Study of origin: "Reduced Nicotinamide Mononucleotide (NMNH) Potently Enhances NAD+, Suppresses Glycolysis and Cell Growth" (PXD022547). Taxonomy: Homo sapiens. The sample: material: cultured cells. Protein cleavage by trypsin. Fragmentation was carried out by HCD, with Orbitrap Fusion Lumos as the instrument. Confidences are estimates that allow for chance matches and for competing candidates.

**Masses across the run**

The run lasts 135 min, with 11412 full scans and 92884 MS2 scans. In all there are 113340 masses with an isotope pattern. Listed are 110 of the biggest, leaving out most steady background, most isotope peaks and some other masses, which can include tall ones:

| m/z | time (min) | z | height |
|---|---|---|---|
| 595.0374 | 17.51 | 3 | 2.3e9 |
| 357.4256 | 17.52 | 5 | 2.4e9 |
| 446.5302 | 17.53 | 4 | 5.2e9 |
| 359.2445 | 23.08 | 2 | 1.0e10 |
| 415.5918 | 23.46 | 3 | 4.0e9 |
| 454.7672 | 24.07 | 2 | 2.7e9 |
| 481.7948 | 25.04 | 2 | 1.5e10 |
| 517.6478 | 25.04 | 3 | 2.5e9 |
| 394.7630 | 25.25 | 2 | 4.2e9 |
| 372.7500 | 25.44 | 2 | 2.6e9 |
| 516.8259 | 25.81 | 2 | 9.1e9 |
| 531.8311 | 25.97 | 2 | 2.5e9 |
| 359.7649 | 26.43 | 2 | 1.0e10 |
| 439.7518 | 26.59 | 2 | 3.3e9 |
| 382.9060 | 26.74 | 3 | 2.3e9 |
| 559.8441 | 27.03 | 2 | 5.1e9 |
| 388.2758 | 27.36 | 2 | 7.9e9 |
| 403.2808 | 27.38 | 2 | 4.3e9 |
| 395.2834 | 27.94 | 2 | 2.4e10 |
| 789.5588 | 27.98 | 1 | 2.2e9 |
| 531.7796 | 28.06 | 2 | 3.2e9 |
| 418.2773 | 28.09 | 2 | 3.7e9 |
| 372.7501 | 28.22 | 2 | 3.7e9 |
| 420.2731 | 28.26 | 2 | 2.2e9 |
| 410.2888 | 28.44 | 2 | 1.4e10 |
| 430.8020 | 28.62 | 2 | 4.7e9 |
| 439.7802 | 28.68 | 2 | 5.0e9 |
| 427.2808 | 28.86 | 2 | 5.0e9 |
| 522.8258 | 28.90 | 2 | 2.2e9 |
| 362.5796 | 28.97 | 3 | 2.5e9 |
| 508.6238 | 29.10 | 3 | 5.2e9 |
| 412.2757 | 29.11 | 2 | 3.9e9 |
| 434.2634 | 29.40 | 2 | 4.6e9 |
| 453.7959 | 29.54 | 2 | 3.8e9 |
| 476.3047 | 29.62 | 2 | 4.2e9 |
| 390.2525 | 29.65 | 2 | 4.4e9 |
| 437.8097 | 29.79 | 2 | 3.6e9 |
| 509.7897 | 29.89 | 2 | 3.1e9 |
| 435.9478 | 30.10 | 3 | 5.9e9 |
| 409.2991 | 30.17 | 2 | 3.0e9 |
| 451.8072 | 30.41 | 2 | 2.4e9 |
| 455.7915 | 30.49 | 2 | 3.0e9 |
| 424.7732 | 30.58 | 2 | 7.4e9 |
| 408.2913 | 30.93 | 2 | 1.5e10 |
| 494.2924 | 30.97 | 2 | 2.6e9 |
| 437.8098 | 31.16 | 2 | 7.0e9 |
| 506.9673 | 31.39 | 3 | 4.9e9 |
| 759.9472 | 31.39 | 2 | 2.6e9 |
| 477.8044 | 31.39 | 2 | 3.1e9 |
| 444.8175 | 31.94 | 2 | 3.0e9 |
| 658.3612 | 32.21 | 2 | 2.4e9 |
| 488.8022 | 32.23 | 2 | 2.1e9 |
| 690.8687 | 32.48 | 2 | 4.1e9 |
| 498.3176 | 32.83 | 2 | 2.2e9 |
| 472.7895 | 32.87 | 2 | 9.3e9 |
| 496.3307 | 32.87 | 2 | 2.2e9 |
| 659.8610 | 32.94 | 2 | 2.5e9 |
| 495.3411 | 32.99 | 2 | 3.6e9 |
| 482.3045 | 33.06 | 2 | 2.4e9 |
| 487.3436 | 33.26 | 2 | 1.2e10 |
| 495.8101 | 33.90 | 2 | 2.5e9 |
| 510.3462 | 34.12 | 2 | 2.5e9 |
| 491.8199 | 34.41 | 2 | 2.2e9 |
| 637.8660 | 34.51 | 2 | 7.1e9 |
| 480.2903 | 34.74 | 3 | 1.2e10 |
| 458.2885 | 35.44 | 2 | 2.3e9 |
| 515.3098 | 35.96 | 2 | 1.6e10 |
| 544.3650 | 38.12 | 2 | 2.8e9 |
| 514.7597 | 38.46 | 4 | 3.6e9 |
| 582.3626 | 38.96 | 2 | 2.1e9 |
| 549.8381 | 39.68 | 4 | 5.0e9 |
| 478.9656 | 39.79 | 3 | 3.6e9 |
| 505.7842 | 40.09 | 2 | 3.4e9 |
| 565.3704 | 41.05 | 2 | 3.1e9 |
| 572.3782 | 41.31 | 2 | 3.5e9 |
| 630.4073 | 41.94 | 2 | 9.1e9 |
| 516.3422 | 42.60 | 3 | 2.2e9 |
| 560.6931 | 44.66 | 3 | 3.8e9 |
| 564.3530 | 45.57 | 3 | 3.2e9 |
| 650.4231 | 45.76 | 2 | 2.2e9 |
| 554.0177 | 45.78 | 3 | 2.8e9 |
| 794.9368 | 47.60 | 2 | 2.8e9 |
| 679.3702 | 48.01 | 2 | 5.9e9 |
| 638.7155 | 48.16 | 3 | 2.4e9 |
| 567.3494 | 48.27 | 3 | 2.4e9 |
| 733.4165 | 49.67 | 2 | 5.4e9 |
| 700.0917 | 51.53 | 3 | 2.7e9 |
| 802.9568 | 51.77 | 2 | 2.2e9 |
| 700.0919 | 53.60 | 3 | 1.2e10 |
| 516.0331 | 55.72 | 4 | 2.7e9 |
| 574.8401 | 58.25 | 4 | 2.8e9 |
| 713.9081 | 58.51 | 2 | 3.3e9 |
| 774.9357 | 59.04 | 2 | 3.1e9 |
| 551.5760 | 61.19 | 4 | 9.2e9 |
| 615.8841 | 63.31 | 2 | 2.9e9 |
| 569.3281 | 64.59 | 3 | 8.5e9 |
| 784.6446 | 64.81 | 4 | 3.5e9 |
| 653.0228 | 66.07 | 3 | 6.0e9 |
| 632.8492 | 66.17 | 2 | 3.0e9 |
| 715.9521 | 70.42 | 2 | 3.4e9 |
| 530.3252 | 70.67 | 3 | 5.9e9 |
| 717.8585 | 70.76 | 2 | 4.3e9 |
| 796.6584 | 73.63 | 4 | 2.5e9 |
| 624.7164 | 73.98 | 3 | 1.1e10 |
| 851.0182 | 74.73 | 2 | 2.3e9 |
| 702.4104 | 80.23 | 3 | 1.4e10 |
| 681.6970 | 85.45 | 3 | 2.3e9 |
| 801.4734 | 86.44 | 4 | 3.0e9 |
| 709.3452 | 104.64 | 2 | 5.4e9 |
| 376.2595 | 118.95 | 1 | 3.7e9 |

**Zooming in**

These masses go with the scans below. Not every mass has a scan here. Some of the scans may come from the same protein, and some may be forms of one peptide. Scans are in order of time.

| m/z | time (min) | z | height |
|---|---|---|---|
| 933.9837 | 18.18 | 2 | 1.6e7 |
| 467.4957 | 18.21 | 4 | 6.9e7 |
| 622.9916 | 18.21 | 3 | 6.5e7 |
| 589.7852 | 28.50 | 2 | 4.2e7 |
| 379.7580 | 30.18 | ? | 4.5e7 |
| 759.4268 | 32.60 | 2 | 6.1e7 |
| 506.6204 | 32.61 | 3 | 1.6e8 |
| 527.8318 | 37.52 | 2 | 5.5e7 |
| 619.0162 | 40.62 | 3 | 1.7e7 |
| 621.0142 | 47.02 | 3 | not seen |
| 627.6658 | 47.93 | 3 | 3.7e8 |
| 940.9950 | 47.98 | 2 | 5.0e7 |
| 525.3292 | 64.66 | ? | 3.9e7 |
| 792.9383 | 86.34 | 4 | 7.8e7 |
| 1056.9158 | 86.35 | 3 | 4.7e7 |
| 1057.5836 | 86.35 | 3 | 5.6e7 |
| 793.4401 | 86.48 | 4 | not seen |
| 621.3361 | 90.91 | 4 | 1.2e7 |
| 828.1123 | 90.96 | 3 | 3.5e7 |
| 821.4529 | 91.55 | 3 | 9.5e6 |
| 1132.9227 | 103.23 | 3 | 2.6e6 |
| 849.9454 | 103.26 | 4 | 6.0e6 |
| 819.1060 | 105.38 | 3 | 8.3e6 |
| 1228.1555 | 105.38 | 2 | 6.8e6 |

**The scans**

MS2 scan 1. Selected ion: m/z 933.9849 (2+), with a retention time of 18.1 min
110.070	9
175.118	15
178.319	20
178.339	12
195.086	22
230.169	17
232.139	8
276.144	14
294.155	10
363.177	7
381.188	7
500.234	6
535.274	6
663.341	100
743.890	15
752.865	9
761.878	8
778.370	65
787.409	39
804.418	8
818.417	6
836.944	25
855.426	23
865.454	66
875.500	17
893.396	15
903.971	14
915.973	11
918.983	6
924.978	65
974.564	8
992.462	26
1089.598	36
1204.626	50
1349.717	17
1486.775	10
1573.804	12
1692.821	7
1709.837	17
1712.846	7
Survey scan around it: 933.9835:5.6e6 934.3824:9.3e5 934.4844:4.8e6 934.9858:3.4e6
Candidates, best first:
1. HGVSHK(tmt)VDDSSGSIGR - 99%
Protein: Glycine--tRNA ligase (GARS1, P41250)
Fragment assignments: y7 663.341, y15^2 865.454, parent-H2O^2 924.978, y8 778.370, b9 1204.626, y13^2 787.409, b8 1089.598, y10 992.462, y14^2 836.944, b2 195.086, b6 875.500, y11 1349.717, intact tag 230.169, y12^2 743.890, y1 175.118, y9 893.396, b3-H2O 276.144, y13 1573.804, b3 294.155, y12 1486.775, imm. H 110.070, b13-H2O^2 752.865, b13^2 761.878, b7 974.564, y2 232.139, b4 381.188, b4-H2O 363.177, b14^2 818.417, b5-H2O 500.234

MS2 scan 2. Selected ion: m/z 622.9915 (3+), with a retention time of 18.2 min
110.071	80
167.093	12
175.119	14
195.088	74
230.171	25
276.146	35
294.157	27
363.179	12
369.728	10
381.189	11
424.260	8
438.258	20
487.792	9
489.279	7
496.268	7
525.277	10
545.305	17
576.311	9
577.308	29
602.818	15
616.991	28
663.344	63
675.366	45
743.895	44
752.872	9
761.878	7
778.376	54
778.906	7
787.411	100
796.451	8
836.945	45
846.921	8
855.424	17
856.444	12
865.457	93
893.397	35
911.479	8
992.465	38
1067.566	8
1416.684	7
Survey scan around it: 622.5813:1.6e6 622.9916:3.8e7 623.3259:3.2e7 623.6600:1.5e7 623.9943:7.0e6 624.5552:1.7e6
The same neutral mass as scan 1, in a different charge state and at about the same time. The peaks in common include that scan's y7, y8, y9, y10, y12^2, y13^2, y14^2 and y15^2.
Candidates, best first:
1. HGVSHK(tmt)VDDSSGSIGR - 99%
Protein: Glycine--tRNA ligase (GARS1, P41250)
Fragment assignments: y13^2 787.411, y15^2 865.457, imm. H 110.071, b2 195.088, y7 663.344, y8 778.376, y14^2 836.945, y11^2 675.366, y12^2 743.895, y10 992.465, y9 893.397, b3-H2O 276.146, y15^3 577.308, parent-H2O^3 616.991, b3 294.157, intact tag 230.171, b6^2 438.258, b8^2 545.305, b9^2 602.818, y1 175.119, a2 167.093, b4-H2O 363.179, y15-H2O^2 856.444, b4 381.189, y13^3 525.277, y6 576.311, b13-H2O^2 752.872, b7^2 487.792, y13-NH3^2 778.906, b13^2 761.878, y5 489.279

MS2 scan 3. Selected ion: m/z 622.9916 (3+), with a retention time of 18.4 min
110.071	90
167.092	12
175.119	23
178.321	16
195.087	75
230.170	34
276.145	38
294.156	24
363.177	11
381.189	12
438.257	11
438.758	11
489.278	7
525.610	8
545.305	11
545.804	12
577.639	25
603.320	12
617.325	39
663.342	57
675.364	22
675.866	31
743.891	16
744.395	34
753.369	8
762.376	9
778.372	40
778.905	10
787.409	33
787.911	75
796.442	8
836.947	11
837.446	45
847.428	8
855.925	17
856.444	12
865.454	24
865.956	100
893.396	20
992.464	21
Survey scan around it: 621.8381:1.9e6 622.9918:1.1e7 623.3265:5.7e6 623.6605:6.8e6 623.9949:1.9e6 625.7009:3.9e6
Same precursor as scan 2 and at about the same time. The peaks in common include that scan's y8, y9, y10, y11^2, y12^2, y13^2, y14^2 and y15^2.
Candidates, best first:
1. HGVSHK(tmt)VDDSSGSIGR - 99%
Protein: Glycine--tRNA ligase (GARS1, P41250)
Fragment assignments: imm. H 110.071, b2 195.087, y7 663.342, y8 778.372, b3-H2O 276.145, intact tag 230.170, y13^2 787.409, y11^2 iso1 675.866, y15^2 865.454, b3 294.156, y1 175.119, y11^2 675.364, y10 992.464, y9 893.396, y12^2 743.891, a2 167.092, b4 381.189, y15-H2O^2 856.444, b8^2 iso1 545.804, b4-H2O 363.177, b8^2 545.305, b6^2 iso1 438.758, y14^2 836.947, b6^2 438.257, b13-NH3^2 753.369, y5 489.278

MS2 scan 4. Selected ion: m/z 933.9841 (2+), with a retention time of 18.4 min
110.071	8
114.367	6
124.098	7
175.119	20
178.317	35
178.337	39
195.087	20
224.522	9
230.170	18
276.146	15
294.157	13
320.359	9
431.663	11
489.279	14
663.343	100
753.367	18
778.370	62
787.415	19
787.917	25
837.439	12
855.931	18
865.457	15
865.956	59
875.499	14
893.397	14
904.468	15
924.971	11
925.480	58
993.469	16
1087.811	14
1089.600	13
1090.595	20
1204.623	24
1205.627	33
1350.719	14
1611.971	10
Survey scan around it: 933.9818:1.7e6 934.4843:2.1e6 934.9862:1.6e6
Same neutral mass as scan 3, at another charge and at about the same time. Shared peaks include scan 3's b3, y1, y5, y7, y8, y9, y13^2 and y15^2.
Candidates, best first:
1. HGVSHK(tmt)VDDSSGSIGR - 99%
Protein: Glycine--tRNA ligase (GARS1, P41250)
Fragment assignments: y7 663.343, y8 778.370, parent-NH3^2 925.480, b9 iso1 1205.627, y13^2 iso1 787.917, b9 1204.623, b2 195.087, y1 175.119, y13^2 787.415, intact tag 230.170, b13-NH3^2 753.367, b3-H2O 276.146, y15^2 865.457, y5 489.279, y9 893.397, b6 875.499, b3 294.157, b8 1089.600, parent-H2O^2 924.971, imm. H 110.071

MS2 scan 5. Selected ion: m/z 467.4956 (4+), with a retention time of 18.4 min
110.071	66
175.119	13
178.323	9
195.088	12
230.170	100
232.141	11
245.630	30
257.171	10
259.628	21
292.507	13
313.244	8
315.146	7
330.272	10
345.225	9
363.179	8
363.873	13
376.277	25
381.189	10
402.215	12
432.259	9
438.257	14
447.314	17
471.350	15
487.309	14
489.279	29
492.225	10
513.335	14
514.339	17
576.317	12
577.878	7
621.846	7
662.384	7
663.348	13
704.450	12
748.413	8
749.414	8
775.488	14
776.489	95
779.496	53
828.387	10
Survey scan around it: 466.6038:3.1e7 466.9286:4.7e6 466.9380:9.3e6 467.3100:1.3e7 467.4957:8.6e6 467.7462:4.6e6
Same neutral mass as scan 3, at another charge and at about the same time. Recurring here: that scan's b2, b4, b6^2, y1, y5 and y7.
Candidates, best first:
1. HGVSHK(tmt)VDDSSGSIGR - 99%
Protein: Glycine--tRNA ligase (GARS1, P41250)
Fragment assignments: intact tag 230.170, imm. H 110.071, y5 489.279, b5^2 259.628, b6^2 438.257, b6^3 292.507, y7 663.348, b8^3 363.873, y1 175.119, b9^3 402.215, y6 576.317, b2 195.088, y2 232.141, b4 381.189, y3 345.225, y4 432.259, b4-H2O 363.179

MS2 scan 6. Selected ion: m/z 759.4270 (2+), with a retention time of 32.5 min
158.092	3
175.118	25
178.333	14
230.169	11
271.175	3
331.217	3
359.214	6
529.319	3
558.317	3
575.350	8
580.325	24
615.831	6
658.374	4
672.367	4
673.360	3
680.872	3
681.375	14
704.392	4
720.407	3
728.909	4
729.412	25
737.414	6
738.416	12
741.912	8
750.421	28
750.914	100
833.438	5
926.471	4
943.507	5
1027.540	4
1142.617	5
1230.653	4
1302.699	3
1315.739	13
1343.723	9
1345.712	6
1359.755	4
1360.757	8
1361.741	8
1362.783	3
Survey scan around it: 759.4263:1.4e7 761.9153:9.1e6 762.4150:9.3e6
Candidates, best first:
1. (tmt)-EGIREETVSLR - 99%
Protein: Proteasome subunit beta type-1 (PSMB1, P20618)
Fragment assignments: parent-NH3^2 750.914, parent-H2O^2 750.421, y1 175.118, y10^2 580.325, a10 1315.739, intact tag 230.169, b10 1343.723, y5 575.350, b9^2 615.831, b1 359.214, y7 833.438, b6 943.507, y10-NH3 1142.617, b10^2 672.367, b9 1230.653, y6 704.392, b7-NH3 1027.540, b6-NH3 926.471, y5-NH3 558.317, a1 331.217, y1-NH3 158.092, b3 529.319, y2-NH3 271.175

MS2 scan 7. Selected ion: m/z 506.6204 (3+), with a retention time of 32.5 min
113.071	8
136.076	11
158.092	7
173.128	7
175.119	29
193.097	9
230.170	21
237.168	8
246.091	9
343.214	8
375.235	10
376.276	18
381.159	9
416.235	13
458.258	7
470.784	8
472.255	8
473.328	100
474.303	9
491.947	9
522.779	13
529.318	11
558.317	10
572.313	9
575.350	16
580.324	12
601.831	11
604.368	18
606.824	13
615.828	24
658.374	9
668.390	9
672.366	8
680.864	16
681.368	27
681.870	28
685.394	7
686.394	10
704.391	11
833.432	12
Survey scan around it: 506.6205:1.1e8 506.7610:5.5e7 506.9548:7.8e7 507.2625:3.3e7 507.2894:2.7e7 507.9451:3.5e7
Same neutral mass as scan 6, at another charge and at about the same time. Recurring here: that scan's b3, b9^2, b10^2, y1, y5, y6, y7 and y10^2.
Candidates, best first:
1. (tmt)-EGIREETVSLR - 99%
Protein: Proteasome subunit beta type-1 (PSMB1, P20618)
Fragment assignments: y1 175.119, b9^2 615.828, intact tag 230.170, y5 575.350, b2 416.235, b7^2 522.779, b9-H2O^2 606.824, y7 833.432, y10^2 580.324, b3 529.318, y6 704.391, y3 375.235, b8^2 572.313, b4-NH3 668.390, y4 474.303, b10^2 672.366, b6^2 472.255, b4^2 343.214, y1-NH3 158.092

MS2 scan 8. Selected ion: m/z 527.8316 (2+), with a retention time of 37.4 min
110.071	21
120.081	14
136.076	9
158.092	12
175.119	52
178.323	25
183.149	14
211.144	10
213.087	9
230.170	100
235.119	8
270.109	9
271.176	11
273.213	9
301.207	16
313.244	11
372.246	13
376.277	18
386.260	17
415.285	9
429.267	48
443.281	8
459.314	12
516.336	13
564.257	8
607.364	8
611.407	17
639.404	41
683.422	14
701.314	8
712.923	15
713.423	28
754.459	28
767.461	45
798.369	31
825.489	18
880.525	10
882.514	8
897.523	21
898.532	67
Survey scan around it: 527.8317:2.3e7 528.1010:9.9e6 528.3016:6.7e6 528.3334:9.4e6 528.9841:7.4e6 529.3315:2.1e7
Candidates, best first:
1. (tmt)-AAGPLQLR - 99%
Protein: Proteasome subunit beta type-1 (PSMB1, P20618)
Fragment assignments: intact tag 230.170, y1 175.119, b3 429.267, b6 767.461, b5 639.404, y7 754.459, a5 611.407, b1 301.207, y6 683.422, b2 372.246, y1-NH3 158.092, y2-NH3 271.176, a1 273.213

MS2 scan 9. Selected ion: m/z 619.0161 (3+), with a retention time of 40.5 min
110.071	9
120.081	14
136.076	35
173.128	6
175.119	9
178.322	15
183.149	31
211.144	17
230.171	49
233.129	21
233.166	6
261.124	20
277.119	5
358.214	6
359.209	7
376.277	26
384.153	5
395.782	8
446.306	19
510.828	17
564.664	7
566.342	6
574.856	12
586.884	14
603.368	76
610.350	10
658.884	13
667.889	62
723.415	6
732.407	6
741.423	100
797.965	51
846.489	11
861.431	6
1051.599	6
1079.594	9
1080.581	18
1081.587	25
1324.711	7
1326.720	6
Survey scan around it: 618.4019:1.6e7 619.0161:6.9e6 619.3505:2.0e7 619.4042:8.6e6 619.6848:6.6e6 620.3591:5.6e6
Candidates, best first:
1. YPLFEGQETGK(tmt)K(tmt) - 99%
Protein: Glycine--tRNA ligase (GARS1, P41250)
Fragment assignments: y9^2 741.423, y7^2 603.368, y8^2 667.889, y10^2 797.965, intact tag 230.171, imm. Y 136.076, int. PL-CO 183.149, y1 376.277, a2 233.129, b2 261.124, y4^2 446.306, y5^2 510.828, int. PL 211.144, imm. F 120.081, y8-H2O^2 658.884, y6^2 574.856, y11^2 846.489, y3^2 395.782, y11^3 564.664, int. PLF 358.214, y6-NH3^2 566.342, int. FE 277.119

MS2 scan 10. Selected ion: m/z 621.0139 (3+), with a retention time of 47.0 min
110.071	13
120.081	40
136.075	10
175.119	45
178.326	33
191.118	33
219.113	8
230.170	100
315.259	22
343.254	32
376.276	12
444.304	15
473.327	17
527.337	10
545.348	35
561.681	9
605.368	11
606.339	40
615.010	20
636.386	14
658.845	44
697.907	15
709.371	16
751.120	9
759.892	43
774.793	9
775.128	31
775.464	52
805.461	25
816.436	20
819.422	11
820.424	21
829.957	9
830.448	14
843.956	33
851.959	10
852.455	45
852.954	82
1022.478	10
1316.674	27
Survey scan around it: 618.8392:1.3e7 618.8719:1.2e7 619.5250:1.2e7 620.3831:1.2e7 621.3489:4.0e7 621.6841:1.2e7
Candidates, best first:
1. (tmt)-ITTPYMTK(tmt)YER - 99%
Protein: DNA-directed RNA polymerases I, II, and III subunit RPABC2 (POLR2F, P61218)
Fragment assignments: intact tag 230.170, y1 175.119, y8^2 658.845, y10^2 759.892, b3 545.348, b10^2 843.956, b1 343.254, y8 1316.674, b5 805.461, a1 315.259, parent-H2O^3 615.010, y9^2 709.371, b8^2 697.907, b2 444.304, b3-H2O 527.337, imm. Y 136.075

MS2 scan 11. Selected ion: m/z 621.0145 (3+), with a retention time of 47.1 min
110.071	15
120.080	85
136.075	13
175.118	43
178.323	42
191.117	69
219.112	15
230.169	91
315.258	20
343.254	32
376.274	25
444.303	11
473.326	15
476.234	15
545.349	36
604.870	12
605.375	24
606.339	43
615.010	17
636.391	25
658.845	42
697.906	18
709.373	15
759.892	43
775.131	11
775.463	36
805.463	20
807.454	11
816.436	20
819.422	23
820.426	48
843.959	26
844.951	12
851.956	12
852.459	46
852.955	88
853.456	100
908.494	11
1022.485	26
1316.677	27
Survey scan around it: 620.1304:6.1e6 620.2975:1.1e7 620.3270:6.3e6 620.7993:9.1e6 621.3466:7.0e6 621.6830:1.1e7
Same precursor as scan 10 and at about the same time. Shared peaks include scan 10's b5, b8^2, b10^2, y1, y8, y8^2, y9^2 and y10^2.
Candidates, best first:
1. (tmt)-ITTPYMTK(tmt)YER - 99%
Protein: DNA-directed RNA polymerases I, II, and III subunit RPABC2 (POLR2F, P61218)
Fragment assignments: intact tag 230.169, y10^2 759.892, y1 175.118, y8^2 658.845, b3 545.349, b1 343.254, y8 1316.677, b10^2 843.959, b5 805.463, a1 315.258, b8^2 697.906, parent-H2O^3 615.010, y9^2 709.373, imm. Y 136.075, y5-NH3 908.494, y4-NH3 807.454, b2 444.303

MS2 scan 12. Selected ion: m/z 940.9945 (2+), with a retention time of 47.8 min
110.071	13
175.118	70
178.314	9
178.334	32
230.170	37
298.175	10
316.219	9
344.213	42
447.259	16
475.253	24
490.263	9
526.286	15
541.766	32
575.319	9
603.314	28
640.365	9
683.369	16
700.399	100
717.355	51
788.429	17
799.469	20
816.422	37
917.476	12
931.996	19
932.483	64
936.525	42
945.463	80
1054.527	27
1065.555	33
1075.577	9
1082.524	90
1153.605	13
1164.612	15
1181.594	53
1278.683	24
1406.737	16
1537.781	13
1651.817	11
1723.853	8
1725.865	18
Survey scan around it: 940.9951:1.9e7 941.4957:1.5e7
Candidates, best first:
1. (tmt)-NMQNVEHVPLSLDR - 99%
Protein: Proteasome subunit beta type-1 (PSMB1, P20618)
Fragment assignments: y6 700.399, b7 1082.524, b6 945.463, y1 175.118, parent-NH3^2 932.483, b8 1181.594, b4 717.355, y8 936.525, b1 344.213, intact tag 230.170, b5 816.422, b7^2 541.766, b3 603.314, a7 1054.527, b2 475.253, y11 1278.683, y7 799.469, parent-H2O^2 931.996, a5 788.429, a2 447.259, y12 1406.737, y6-NH3 683.369, int. PLSLD 526.286, y13 1537.781, a8 1153.605, imm. H 110.071, a6 917.476, int. PLS 298.175, y4 490.263, a1 316.219, a3 575.319

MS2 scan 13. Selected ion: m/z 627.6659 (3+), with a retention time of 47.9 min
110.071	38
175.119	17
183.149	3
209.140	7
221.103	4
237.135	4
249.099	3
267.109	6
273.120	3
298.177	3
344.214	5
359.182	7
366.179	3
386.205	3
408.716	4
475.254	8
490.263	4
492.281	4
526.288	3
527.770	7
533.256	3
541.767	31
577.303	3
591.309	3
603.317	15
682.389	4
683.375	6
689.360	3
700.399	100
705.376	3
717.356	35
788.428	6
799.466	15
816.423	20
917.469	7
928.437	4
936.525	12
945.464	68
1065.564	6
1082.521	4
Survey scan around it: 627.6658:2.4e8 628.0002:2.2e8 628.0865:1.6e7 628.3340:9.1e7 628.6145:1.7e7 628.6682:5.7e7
The same neutral mass as scan 12, in a different charge state and at about the same time. Recurring here: that scan's b6, b7, b7^2, y1, y4, y6, y7 and y8.
Candidates, best first:
1. (tmt)-NMQNVEHVPLSLDR - 99%
Protein: Proteasome subunit beta type-1 (PSMB1, P20618)
Fragment assignments: y6 700.399, b6 945.464, imm. H 110.071, b4 717.356, b7^2 541.767, b5 816.423, y1 175.119, b3 603.317, y7 799.466, y8 936.525, b2 475.254, a6 917.469, int. HV-CO 209.140, a5 788.428, int. EH 267.109, y9 1065.564, y6-NH3 683.375, b1 344.214, b6-NH3 928.437, y4 490.263, int. HV 237.135, b7 1082.521, y6-H2O 682.389, b7-NH3^2 533.256, int. PLS 298.177, int. PLSLD 526.288, y2-NH3 273.120, int. EH-H2O 249.099, int. VEH 366.179, a4 689.360, y3-NH3 386.205

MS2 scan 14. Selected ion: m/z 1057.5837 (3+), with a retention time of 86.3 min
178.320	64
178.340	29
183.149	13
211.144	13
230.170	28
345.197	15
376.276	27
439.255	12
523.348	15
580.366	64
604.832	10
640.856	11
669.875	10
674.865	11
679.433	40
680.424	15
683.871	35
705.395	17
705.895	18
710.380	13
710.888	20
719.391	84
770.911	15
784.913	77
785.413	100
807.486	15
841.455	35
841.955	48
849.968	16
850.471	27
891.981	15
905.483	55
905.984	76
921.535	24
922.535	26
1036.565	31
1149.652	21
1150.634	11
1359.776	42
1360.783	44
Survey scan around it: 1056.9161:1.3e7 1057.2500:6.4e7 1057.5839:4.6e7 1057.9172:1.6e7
Candidates, best first:
1. (tmt)-DSFK(tmt)AGGSASAMLQPLLDNQVGFK(tmt) selected as M+2 - 99%
Protein: Proteasome subunit beta type-1 (PSMB1, P20618)
Fragment assignments: b12^2 iso1 785.413, b11^2 719.391, b12^2 784.913, b14^2 iso1 905.984, y3 580.366, b14^2 905.483, b13^2 iso1 841.955, y10 iso1 1360.783, y10 1359.776, y4 679.433, b13^2 841.455, b10^2 683.871, y7 1036.565, intact tag 230.170, y1 376.276, y6 iso1 922.535, y6 921.535, y8 1149.652, b11-H2O^2 iso1 710.888, y5 807.486, y2 523.348, b1 345.197, b11-H2O^2 710.380, int. PL-CO 183.149, int. PL 211.144, int. PLLD 439.255, b10-H2O^2 674.865, b8^2 604.832

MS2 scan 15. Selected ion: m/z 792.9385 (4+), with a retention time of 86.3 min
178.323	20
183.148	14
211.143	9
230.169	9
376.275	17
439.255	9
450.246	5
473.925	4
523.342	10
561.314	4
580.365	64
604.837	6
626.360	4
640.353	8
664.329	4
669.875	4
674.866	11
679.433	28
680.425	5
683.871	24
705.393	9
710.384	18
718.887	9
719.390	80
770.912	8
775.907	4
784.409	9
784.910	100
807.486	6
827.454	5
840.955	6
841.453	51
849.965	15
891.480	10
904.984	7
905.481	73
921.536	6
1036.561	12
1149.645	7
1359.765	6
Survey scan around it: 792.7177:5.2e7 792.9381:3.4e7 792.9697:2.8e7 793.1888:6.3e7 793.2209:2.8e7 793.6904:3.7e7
Candidates, best first:
1. (tmt)-DSFK(tmt)AGGSASAMLQPLLDNQVGFK(tmt) - 99%
Protein: Proteasome subunit beta type-1 (PSMB1, P20618)
Fragment assignments: b12^2 784.910, b11^2 719.390, b14^2 905.481, y3 580.365, b13^2 841.453, y4 679.433, b10^2 683.871, b11-H2O^2 710.384, y1 376.275, int. PL-CO 183.148, y7 1036.561, b10-H2O^2 674.866, y2 523.342, int. PLLD 439.255, int. PL 211.143, intact tag 230.169, b9^2 640.353, y8 1149.645, y6 921.536, y5 807.486, b8^2 604.837, b12-H2O^2 775.907

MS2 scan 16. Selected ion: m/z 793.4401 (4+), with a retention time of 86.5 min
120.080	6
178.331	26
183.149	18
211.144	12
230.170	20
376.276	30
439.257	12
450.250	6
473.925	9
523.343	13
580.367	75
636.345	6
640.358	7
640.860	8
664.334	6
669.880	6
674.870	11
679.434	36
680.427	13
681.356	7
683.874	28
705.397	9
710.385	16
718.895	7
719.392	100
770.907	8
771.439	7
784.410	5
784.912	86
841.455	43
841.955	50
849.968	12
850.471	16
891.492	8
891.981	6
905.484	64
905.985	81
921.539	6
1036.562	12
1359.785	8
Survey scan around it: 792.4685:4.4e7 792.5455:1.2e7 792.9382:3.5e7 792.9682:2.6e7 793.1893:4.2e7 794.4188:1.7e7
Candidates, best first:
1. (tmt)-DSFK(tmt)AGGSASAMLQPLLDNQVGFK(tmt) selected as M+2 - 99%
Protein: Proteasome subunit beta type-1 (PSMB1, P20618)
Fragment assignments: b11^2 719.392, b12^2 784.912, b14^2 iso1 905.985, y3 580.367, b14^2 905.484, b13^2 iso1 841.955, b13^2 841.455, y4 679.434, y1 376.276, b10^2 683.874, intact tag 230.170, int. PL-CO 183.149, b11-H2O^2 710.385, y2 523.343, int. PLLD 439.257, int. PL 211.144, y7 1036.562, b10-H2O^2 674.870, y10 1359.785, b9^2 iso1 640.860, b9^2 640.358, int. PLLDNQ 681.356, y6 921.539, imm. F 120.080

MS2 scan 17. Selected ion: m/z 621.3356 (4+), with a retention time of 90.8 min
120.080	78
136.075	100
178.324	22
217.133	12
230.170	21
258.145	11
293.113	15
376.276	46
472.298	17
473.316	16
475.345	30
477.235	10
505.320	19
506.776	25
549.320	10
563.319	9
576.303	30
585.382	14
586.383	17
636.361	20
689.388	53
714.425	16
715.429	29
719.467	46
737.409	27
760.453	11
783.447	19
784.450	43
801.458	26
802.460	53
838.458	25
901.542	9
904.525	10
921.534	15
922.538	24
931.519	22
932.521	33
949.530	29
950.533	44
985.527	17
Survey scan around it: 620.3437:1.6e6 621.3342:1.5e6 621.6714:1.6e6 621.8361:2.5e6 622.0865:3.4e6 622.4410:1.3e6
Candidates, best first:
1. (tmt)-C(cam)SVLPLSQNQEFMPFVK(tmt) - 90%
Protein: Glycine--tRNA ligase (GARS1, P41250)
Fragment assignments: imm. F 120.080, b4 689.388, y1 376.276, y4 719.467, y2 475.345, b3 576.303, intact tag 230.170, b2 477.235

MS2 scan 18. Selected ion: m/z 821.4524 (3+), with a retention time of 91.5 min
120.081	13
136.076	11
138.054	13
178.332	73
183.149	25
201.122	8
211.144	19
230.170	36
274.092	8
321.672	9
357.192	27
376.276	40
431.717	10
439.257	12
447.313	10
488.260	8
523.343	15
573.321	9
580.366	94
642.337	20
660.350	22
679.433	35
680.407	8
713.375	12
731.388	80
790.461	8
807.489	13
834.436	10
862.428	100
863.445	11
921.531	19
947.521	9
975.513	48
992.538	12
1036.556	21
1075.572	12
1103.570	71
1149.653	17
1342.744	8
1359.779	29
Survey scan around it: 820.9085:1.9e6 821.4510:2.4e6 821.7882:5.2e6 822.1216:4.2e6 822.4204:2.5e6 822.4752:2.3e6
Compared with scan 15, the neutral mass is about 706.39 Da lighter. Shared peaks include that scan's y1, y2, y3, y4, y5, y6, y7 and y8.
Candidates, best first:
1. (tmt)-AGGSASAMLQPLLDNQVGFK(tmt) - 99%
Protein: Proteasome subunit beta type-1 (PSMB1, P20618)
Fragment assignments: b8 862.428, y3 580.366, b7 731.388, b10 1103.570, b9 975.513, y1 376.276, intact tag 230.170, y4 679.433, y10 1359.779, int. PL-CO 183.149, b6 660.350, y7 1036.556, b6-H2O 642.337, y6 921.531, int. PL 211.144, y8 1149.653, y2 523.343, y5 807.489, imm. F 120.081, a10 1075.572, int. PLLD 439.257, b7-H2O 713.375, a8 834.436, a9 947.521, b5 573.321, y5-NH3 790.461, y10-NH3 1342.744

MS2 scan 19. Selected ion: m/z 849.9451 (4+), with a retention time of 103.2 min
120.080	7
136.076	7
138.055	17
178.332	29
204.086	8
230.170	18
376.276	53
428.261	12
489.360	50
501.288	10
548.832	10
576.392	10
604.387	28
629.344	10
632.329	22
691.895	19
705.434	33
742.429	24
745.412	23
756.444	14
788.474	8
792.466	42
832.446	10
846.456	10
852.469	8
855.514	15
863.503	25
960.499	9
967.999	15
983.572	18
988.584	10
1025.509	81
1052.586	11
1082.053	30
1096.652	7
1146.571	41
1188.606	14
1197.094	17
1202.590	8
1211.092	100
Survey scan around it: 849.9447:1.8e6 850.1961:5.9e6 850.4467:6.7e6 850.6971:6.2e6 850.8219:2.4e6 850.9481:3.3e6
Candidates, best first:
1. (tmt)-AAEMLSQLDLFSRNEDLEEIASTDLK(tmt) - 99%
Protein: Immunoglobulin-binding protein 1 (IGBP1, P78318)
Fragment assignments: b19^2 1211.092, b16^2 1025.509, y1 376.276, y2 489.360, y5 792.466, b18^2 1146.571, y4 705.434, b17^2 1082.053, y3 604.387, y6 863.503, b5 745.412, b4 632.329, intact tag 230.170, b15^2 967.999, b9 1188.606, b3 501.288, b13^2 846.456, b6 832.446, b7 960.499, b19-NH3^2 1202.590, imm. F 120.080

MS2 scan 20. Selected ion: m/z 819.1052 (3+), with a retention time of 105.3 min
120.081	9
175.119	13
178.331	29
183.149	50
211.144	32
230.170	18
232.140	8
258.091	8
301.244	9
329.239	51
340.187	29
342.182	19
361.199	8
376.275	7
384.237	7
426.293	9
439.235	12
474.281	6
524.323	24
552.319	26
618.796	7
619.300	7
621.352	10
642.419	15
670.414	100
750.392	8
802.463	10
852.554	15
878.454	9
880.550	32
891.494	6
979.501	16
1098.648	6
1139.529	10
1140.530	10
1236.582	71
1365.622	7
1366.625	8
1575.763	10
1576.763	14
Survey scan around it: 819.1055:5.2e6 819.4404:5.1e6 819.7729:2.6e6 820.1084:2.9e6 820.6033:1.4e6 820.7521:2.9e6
Candidates, best first:
1. (tmt)-VPPFPLPLEPC(cam)TQEFLWR - 99%
Protein: General transcription factor 3C polypeptide 1 (GTF3C1, Q12789)
Fragment assignments: b4 670.414, y9 1236.582, b1 329.239, int. PL-CO 183.149, int. PL 211.144, b6 880.550, int. PLE 340.187, int. PPFPL 552.319, int. PPF 342.182, intact tag 230.170, y7 979.501, a6 852.554, a4 642.419, y12 iso1 1576.763, y1 175.119, int. PPFP 439.235, y4 621.352, y8 iso1 1140.530, y12 1575.763, y8 1139.529, a1 301.244, b2 426.293, imm. F 120.081, y6 878.454, y2 361.199, int. PC(cam) 258.091, y5 750.392, y10 iso1 1366.625, y9^2 iso1 619.300, y9^2 618.796, y10 1365.622, y3 474.281

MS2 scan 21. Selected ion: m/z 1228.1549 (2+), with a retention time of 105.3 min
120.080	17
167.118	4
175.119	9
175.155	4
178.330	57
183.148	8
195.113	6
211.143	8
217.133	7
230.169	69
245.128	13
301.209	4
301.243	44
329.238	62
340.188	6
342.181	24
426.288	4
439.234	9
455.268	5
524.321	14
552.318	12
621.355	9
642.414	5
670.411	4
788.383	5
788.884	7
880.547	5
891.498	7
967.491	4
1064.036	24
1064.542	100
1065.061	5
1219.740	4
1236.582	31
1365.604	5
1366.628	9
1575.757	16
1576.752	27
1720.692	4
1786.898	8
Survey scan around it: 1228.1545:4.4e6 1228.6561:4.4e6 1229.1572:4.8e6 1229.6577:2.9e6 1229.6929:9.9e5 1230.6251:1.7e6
Same neutral mass as scan 20, at another charge and at about the same time. Shared peaks include scan 20's b1, b2, b4, b6, y1, y4, y9 and y12.
Candidates, best first:
1. (tmt)-VPPFPLPLEPC(cam)TQEFLWR - 90%
Protein: General transcription factor 3C polypeptide 1 (GTF3C1, Q12789)
Fragment assignments: intact tag 230.169, b1 329.238, a1 301.243, y9 1236.582, y12 iso1 1576.752, y17^2 1064.036, int. PPF 342.181, imm. F 120.080, y12 1575.757, int. PPFPL 552.318, int. PPFP 439.234, y4 621.355, y1 175.119, y12^2 iso1 788.884, int. PLE 340.188, int. PFPL 455.268, b6 880.547, y12^2 788.383, a4 642.414, b2 426.288, b4 670.411

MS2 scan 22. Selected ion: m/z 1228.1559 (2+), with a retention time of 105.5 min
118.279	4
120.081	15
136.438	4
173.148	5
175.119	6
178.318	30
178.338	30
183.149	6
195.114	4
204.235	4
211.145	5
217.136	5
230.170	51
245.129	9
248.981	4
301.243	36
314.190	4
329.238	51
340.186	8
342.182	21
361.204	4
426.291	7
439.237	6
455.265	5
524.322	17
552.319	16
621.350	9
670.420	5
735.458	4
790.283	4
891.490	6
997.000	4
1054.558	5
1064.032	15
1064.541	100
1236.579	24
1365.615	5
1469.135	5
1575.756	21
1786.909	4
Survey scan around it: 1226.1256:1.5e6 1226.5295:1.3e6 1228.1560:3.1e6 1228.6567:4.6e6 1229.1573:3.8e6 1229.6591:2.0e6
Same precursor as scan 21 and at about the same time. The peaks in common include that scan's b1, b2, b4, y1, y4, y9, y12 and y17^2.
Candidates, best first:
1. (tmt)-VPPFPLPLEPC(cam)TQEFLWR - 99%
Protein: General transcription factor 3C polypeptide 1 (GTF3C1, Q12789)
Fragment assignments: b1 329.238, intact tag 230.170, a1 301.243, y9 1236.579, int. PPF 342.182, y12 1575.756, int. PPFPL 552.319, y17^2 1064.032, imm. F 120.081, y4 621.350, int. PLE 340.186, b2 426.291, y1 175.119, int. PFPL 455.265, y10 1365.615, b4 670.420, y2 361.204

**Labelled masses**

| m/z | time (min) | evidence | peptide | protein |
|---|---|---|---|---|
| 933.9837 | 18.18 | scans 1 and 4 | HGVSHK(tmt)VDDSSGSIGR | GARS1 |
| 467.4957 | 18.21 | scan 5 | HGVSHK(tmt)VDDSSGSIGR | GARS1 |
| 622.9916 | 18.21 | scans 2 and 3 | HGVSHK(tmt)VDDSSGSIGR | GARS1 |
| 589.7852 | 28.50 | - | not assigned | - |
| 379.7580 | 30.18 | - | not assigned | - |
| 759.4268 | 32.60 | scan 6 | (tmt)-EGIREETVSLR | PSMB1 |
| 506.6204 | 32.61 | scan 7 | (tmt)-EGIREETVSLR | PSMB1 |
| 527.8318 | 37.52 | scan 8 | (tmt)-AAGPLQLR | PSMB1 |
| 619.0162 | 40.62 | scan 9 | YPLFEGQETGK(tmt)K(tmt) | GARS1 |
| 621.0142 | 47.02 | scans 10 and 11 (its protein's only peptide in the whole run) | (tmt)-ITTPYMTK(tmt)YER | POLR2F (rests on one peptide) |
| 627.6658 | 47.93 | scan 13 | (tmt)-NMQNVEHVPLSLDR | PSMB1 |
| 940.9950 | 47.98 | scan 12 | (tmt)-NMQNVEHVPLSLDR | PSMB1 |
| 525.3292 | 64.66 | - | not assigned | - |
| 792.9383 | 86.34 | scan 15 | (tmt)-DSFK(tmt)AGGSASAMLQPLLDNQVGFK(tmt) | PSMB1 |
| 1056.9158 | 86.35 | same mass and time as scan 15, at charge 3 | (tmt)-DSFK(tmt)AGGSASAMLQPLLDNQVGFK(tmt) | PSMB1 |
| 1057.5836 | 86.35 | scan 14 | (tmt)-DSFK(tmt)AGGSASAMLQPLLDNQVGFK(tmt) selected as M+2 | PSMB1 |
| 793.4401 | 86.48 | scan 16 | (tmt)-DSFK(tmt)AGGSASAMLQPLLDNQVGFK(tmt) selected as M+2 | PSMB1 |
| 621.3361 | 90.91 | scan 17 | (tmt)-C(cam)SVLPLSQNQEFMPFVK(tmt) | GARS1 |
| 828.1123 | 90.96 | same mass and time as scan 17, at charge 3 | (tmt)-C(cam)SVLPLSQNQEFMPFVK(tmt) | GARS1 |
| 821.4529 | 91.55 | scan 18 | (tmt)-AGGSASAMLQPLLDNQVGFK(tmt) | PSMB1 |
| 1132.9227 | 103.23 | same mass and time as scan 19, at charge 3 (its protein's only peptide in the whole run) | (tmt)-AAEMLSQLDLFSRNEDLEEIASTDLK(tmt) | IGBP1 (rests on one peptide) |
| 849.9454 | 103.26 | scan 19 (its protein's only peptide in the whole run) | (tmt)-AAEMLSQLDLFSRNEDLEEIASTDLK(tmt) | IGBP1 (rests on one peptide) |
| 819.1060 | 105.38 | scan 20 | (tmt)-VPPFPLPLEPC(cam)TQEFLWR | GTF3C1 |
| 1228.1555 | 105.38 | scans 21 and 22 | (tmt)-VPPFPLPLEPC(cam)TQEFLWR | GTF3C1 |

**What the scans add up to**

- Scans 1, 2, 3, 4, 5, 9 and 17: 3 peptides of Glycine--tRNA ligase (GARS1, P41250). These scans cover residues 616-632, 641-656 and 723-734 of its 739 residues.
- Scans 6, 7, 8, 12, 13, 14, 15, 16 and 18: 5 peptides of Proteasome subunit beta type-1 (PSMB1, P20618). These scans cover residues 22-29, 161-198 and 229-239 of its 241 residues.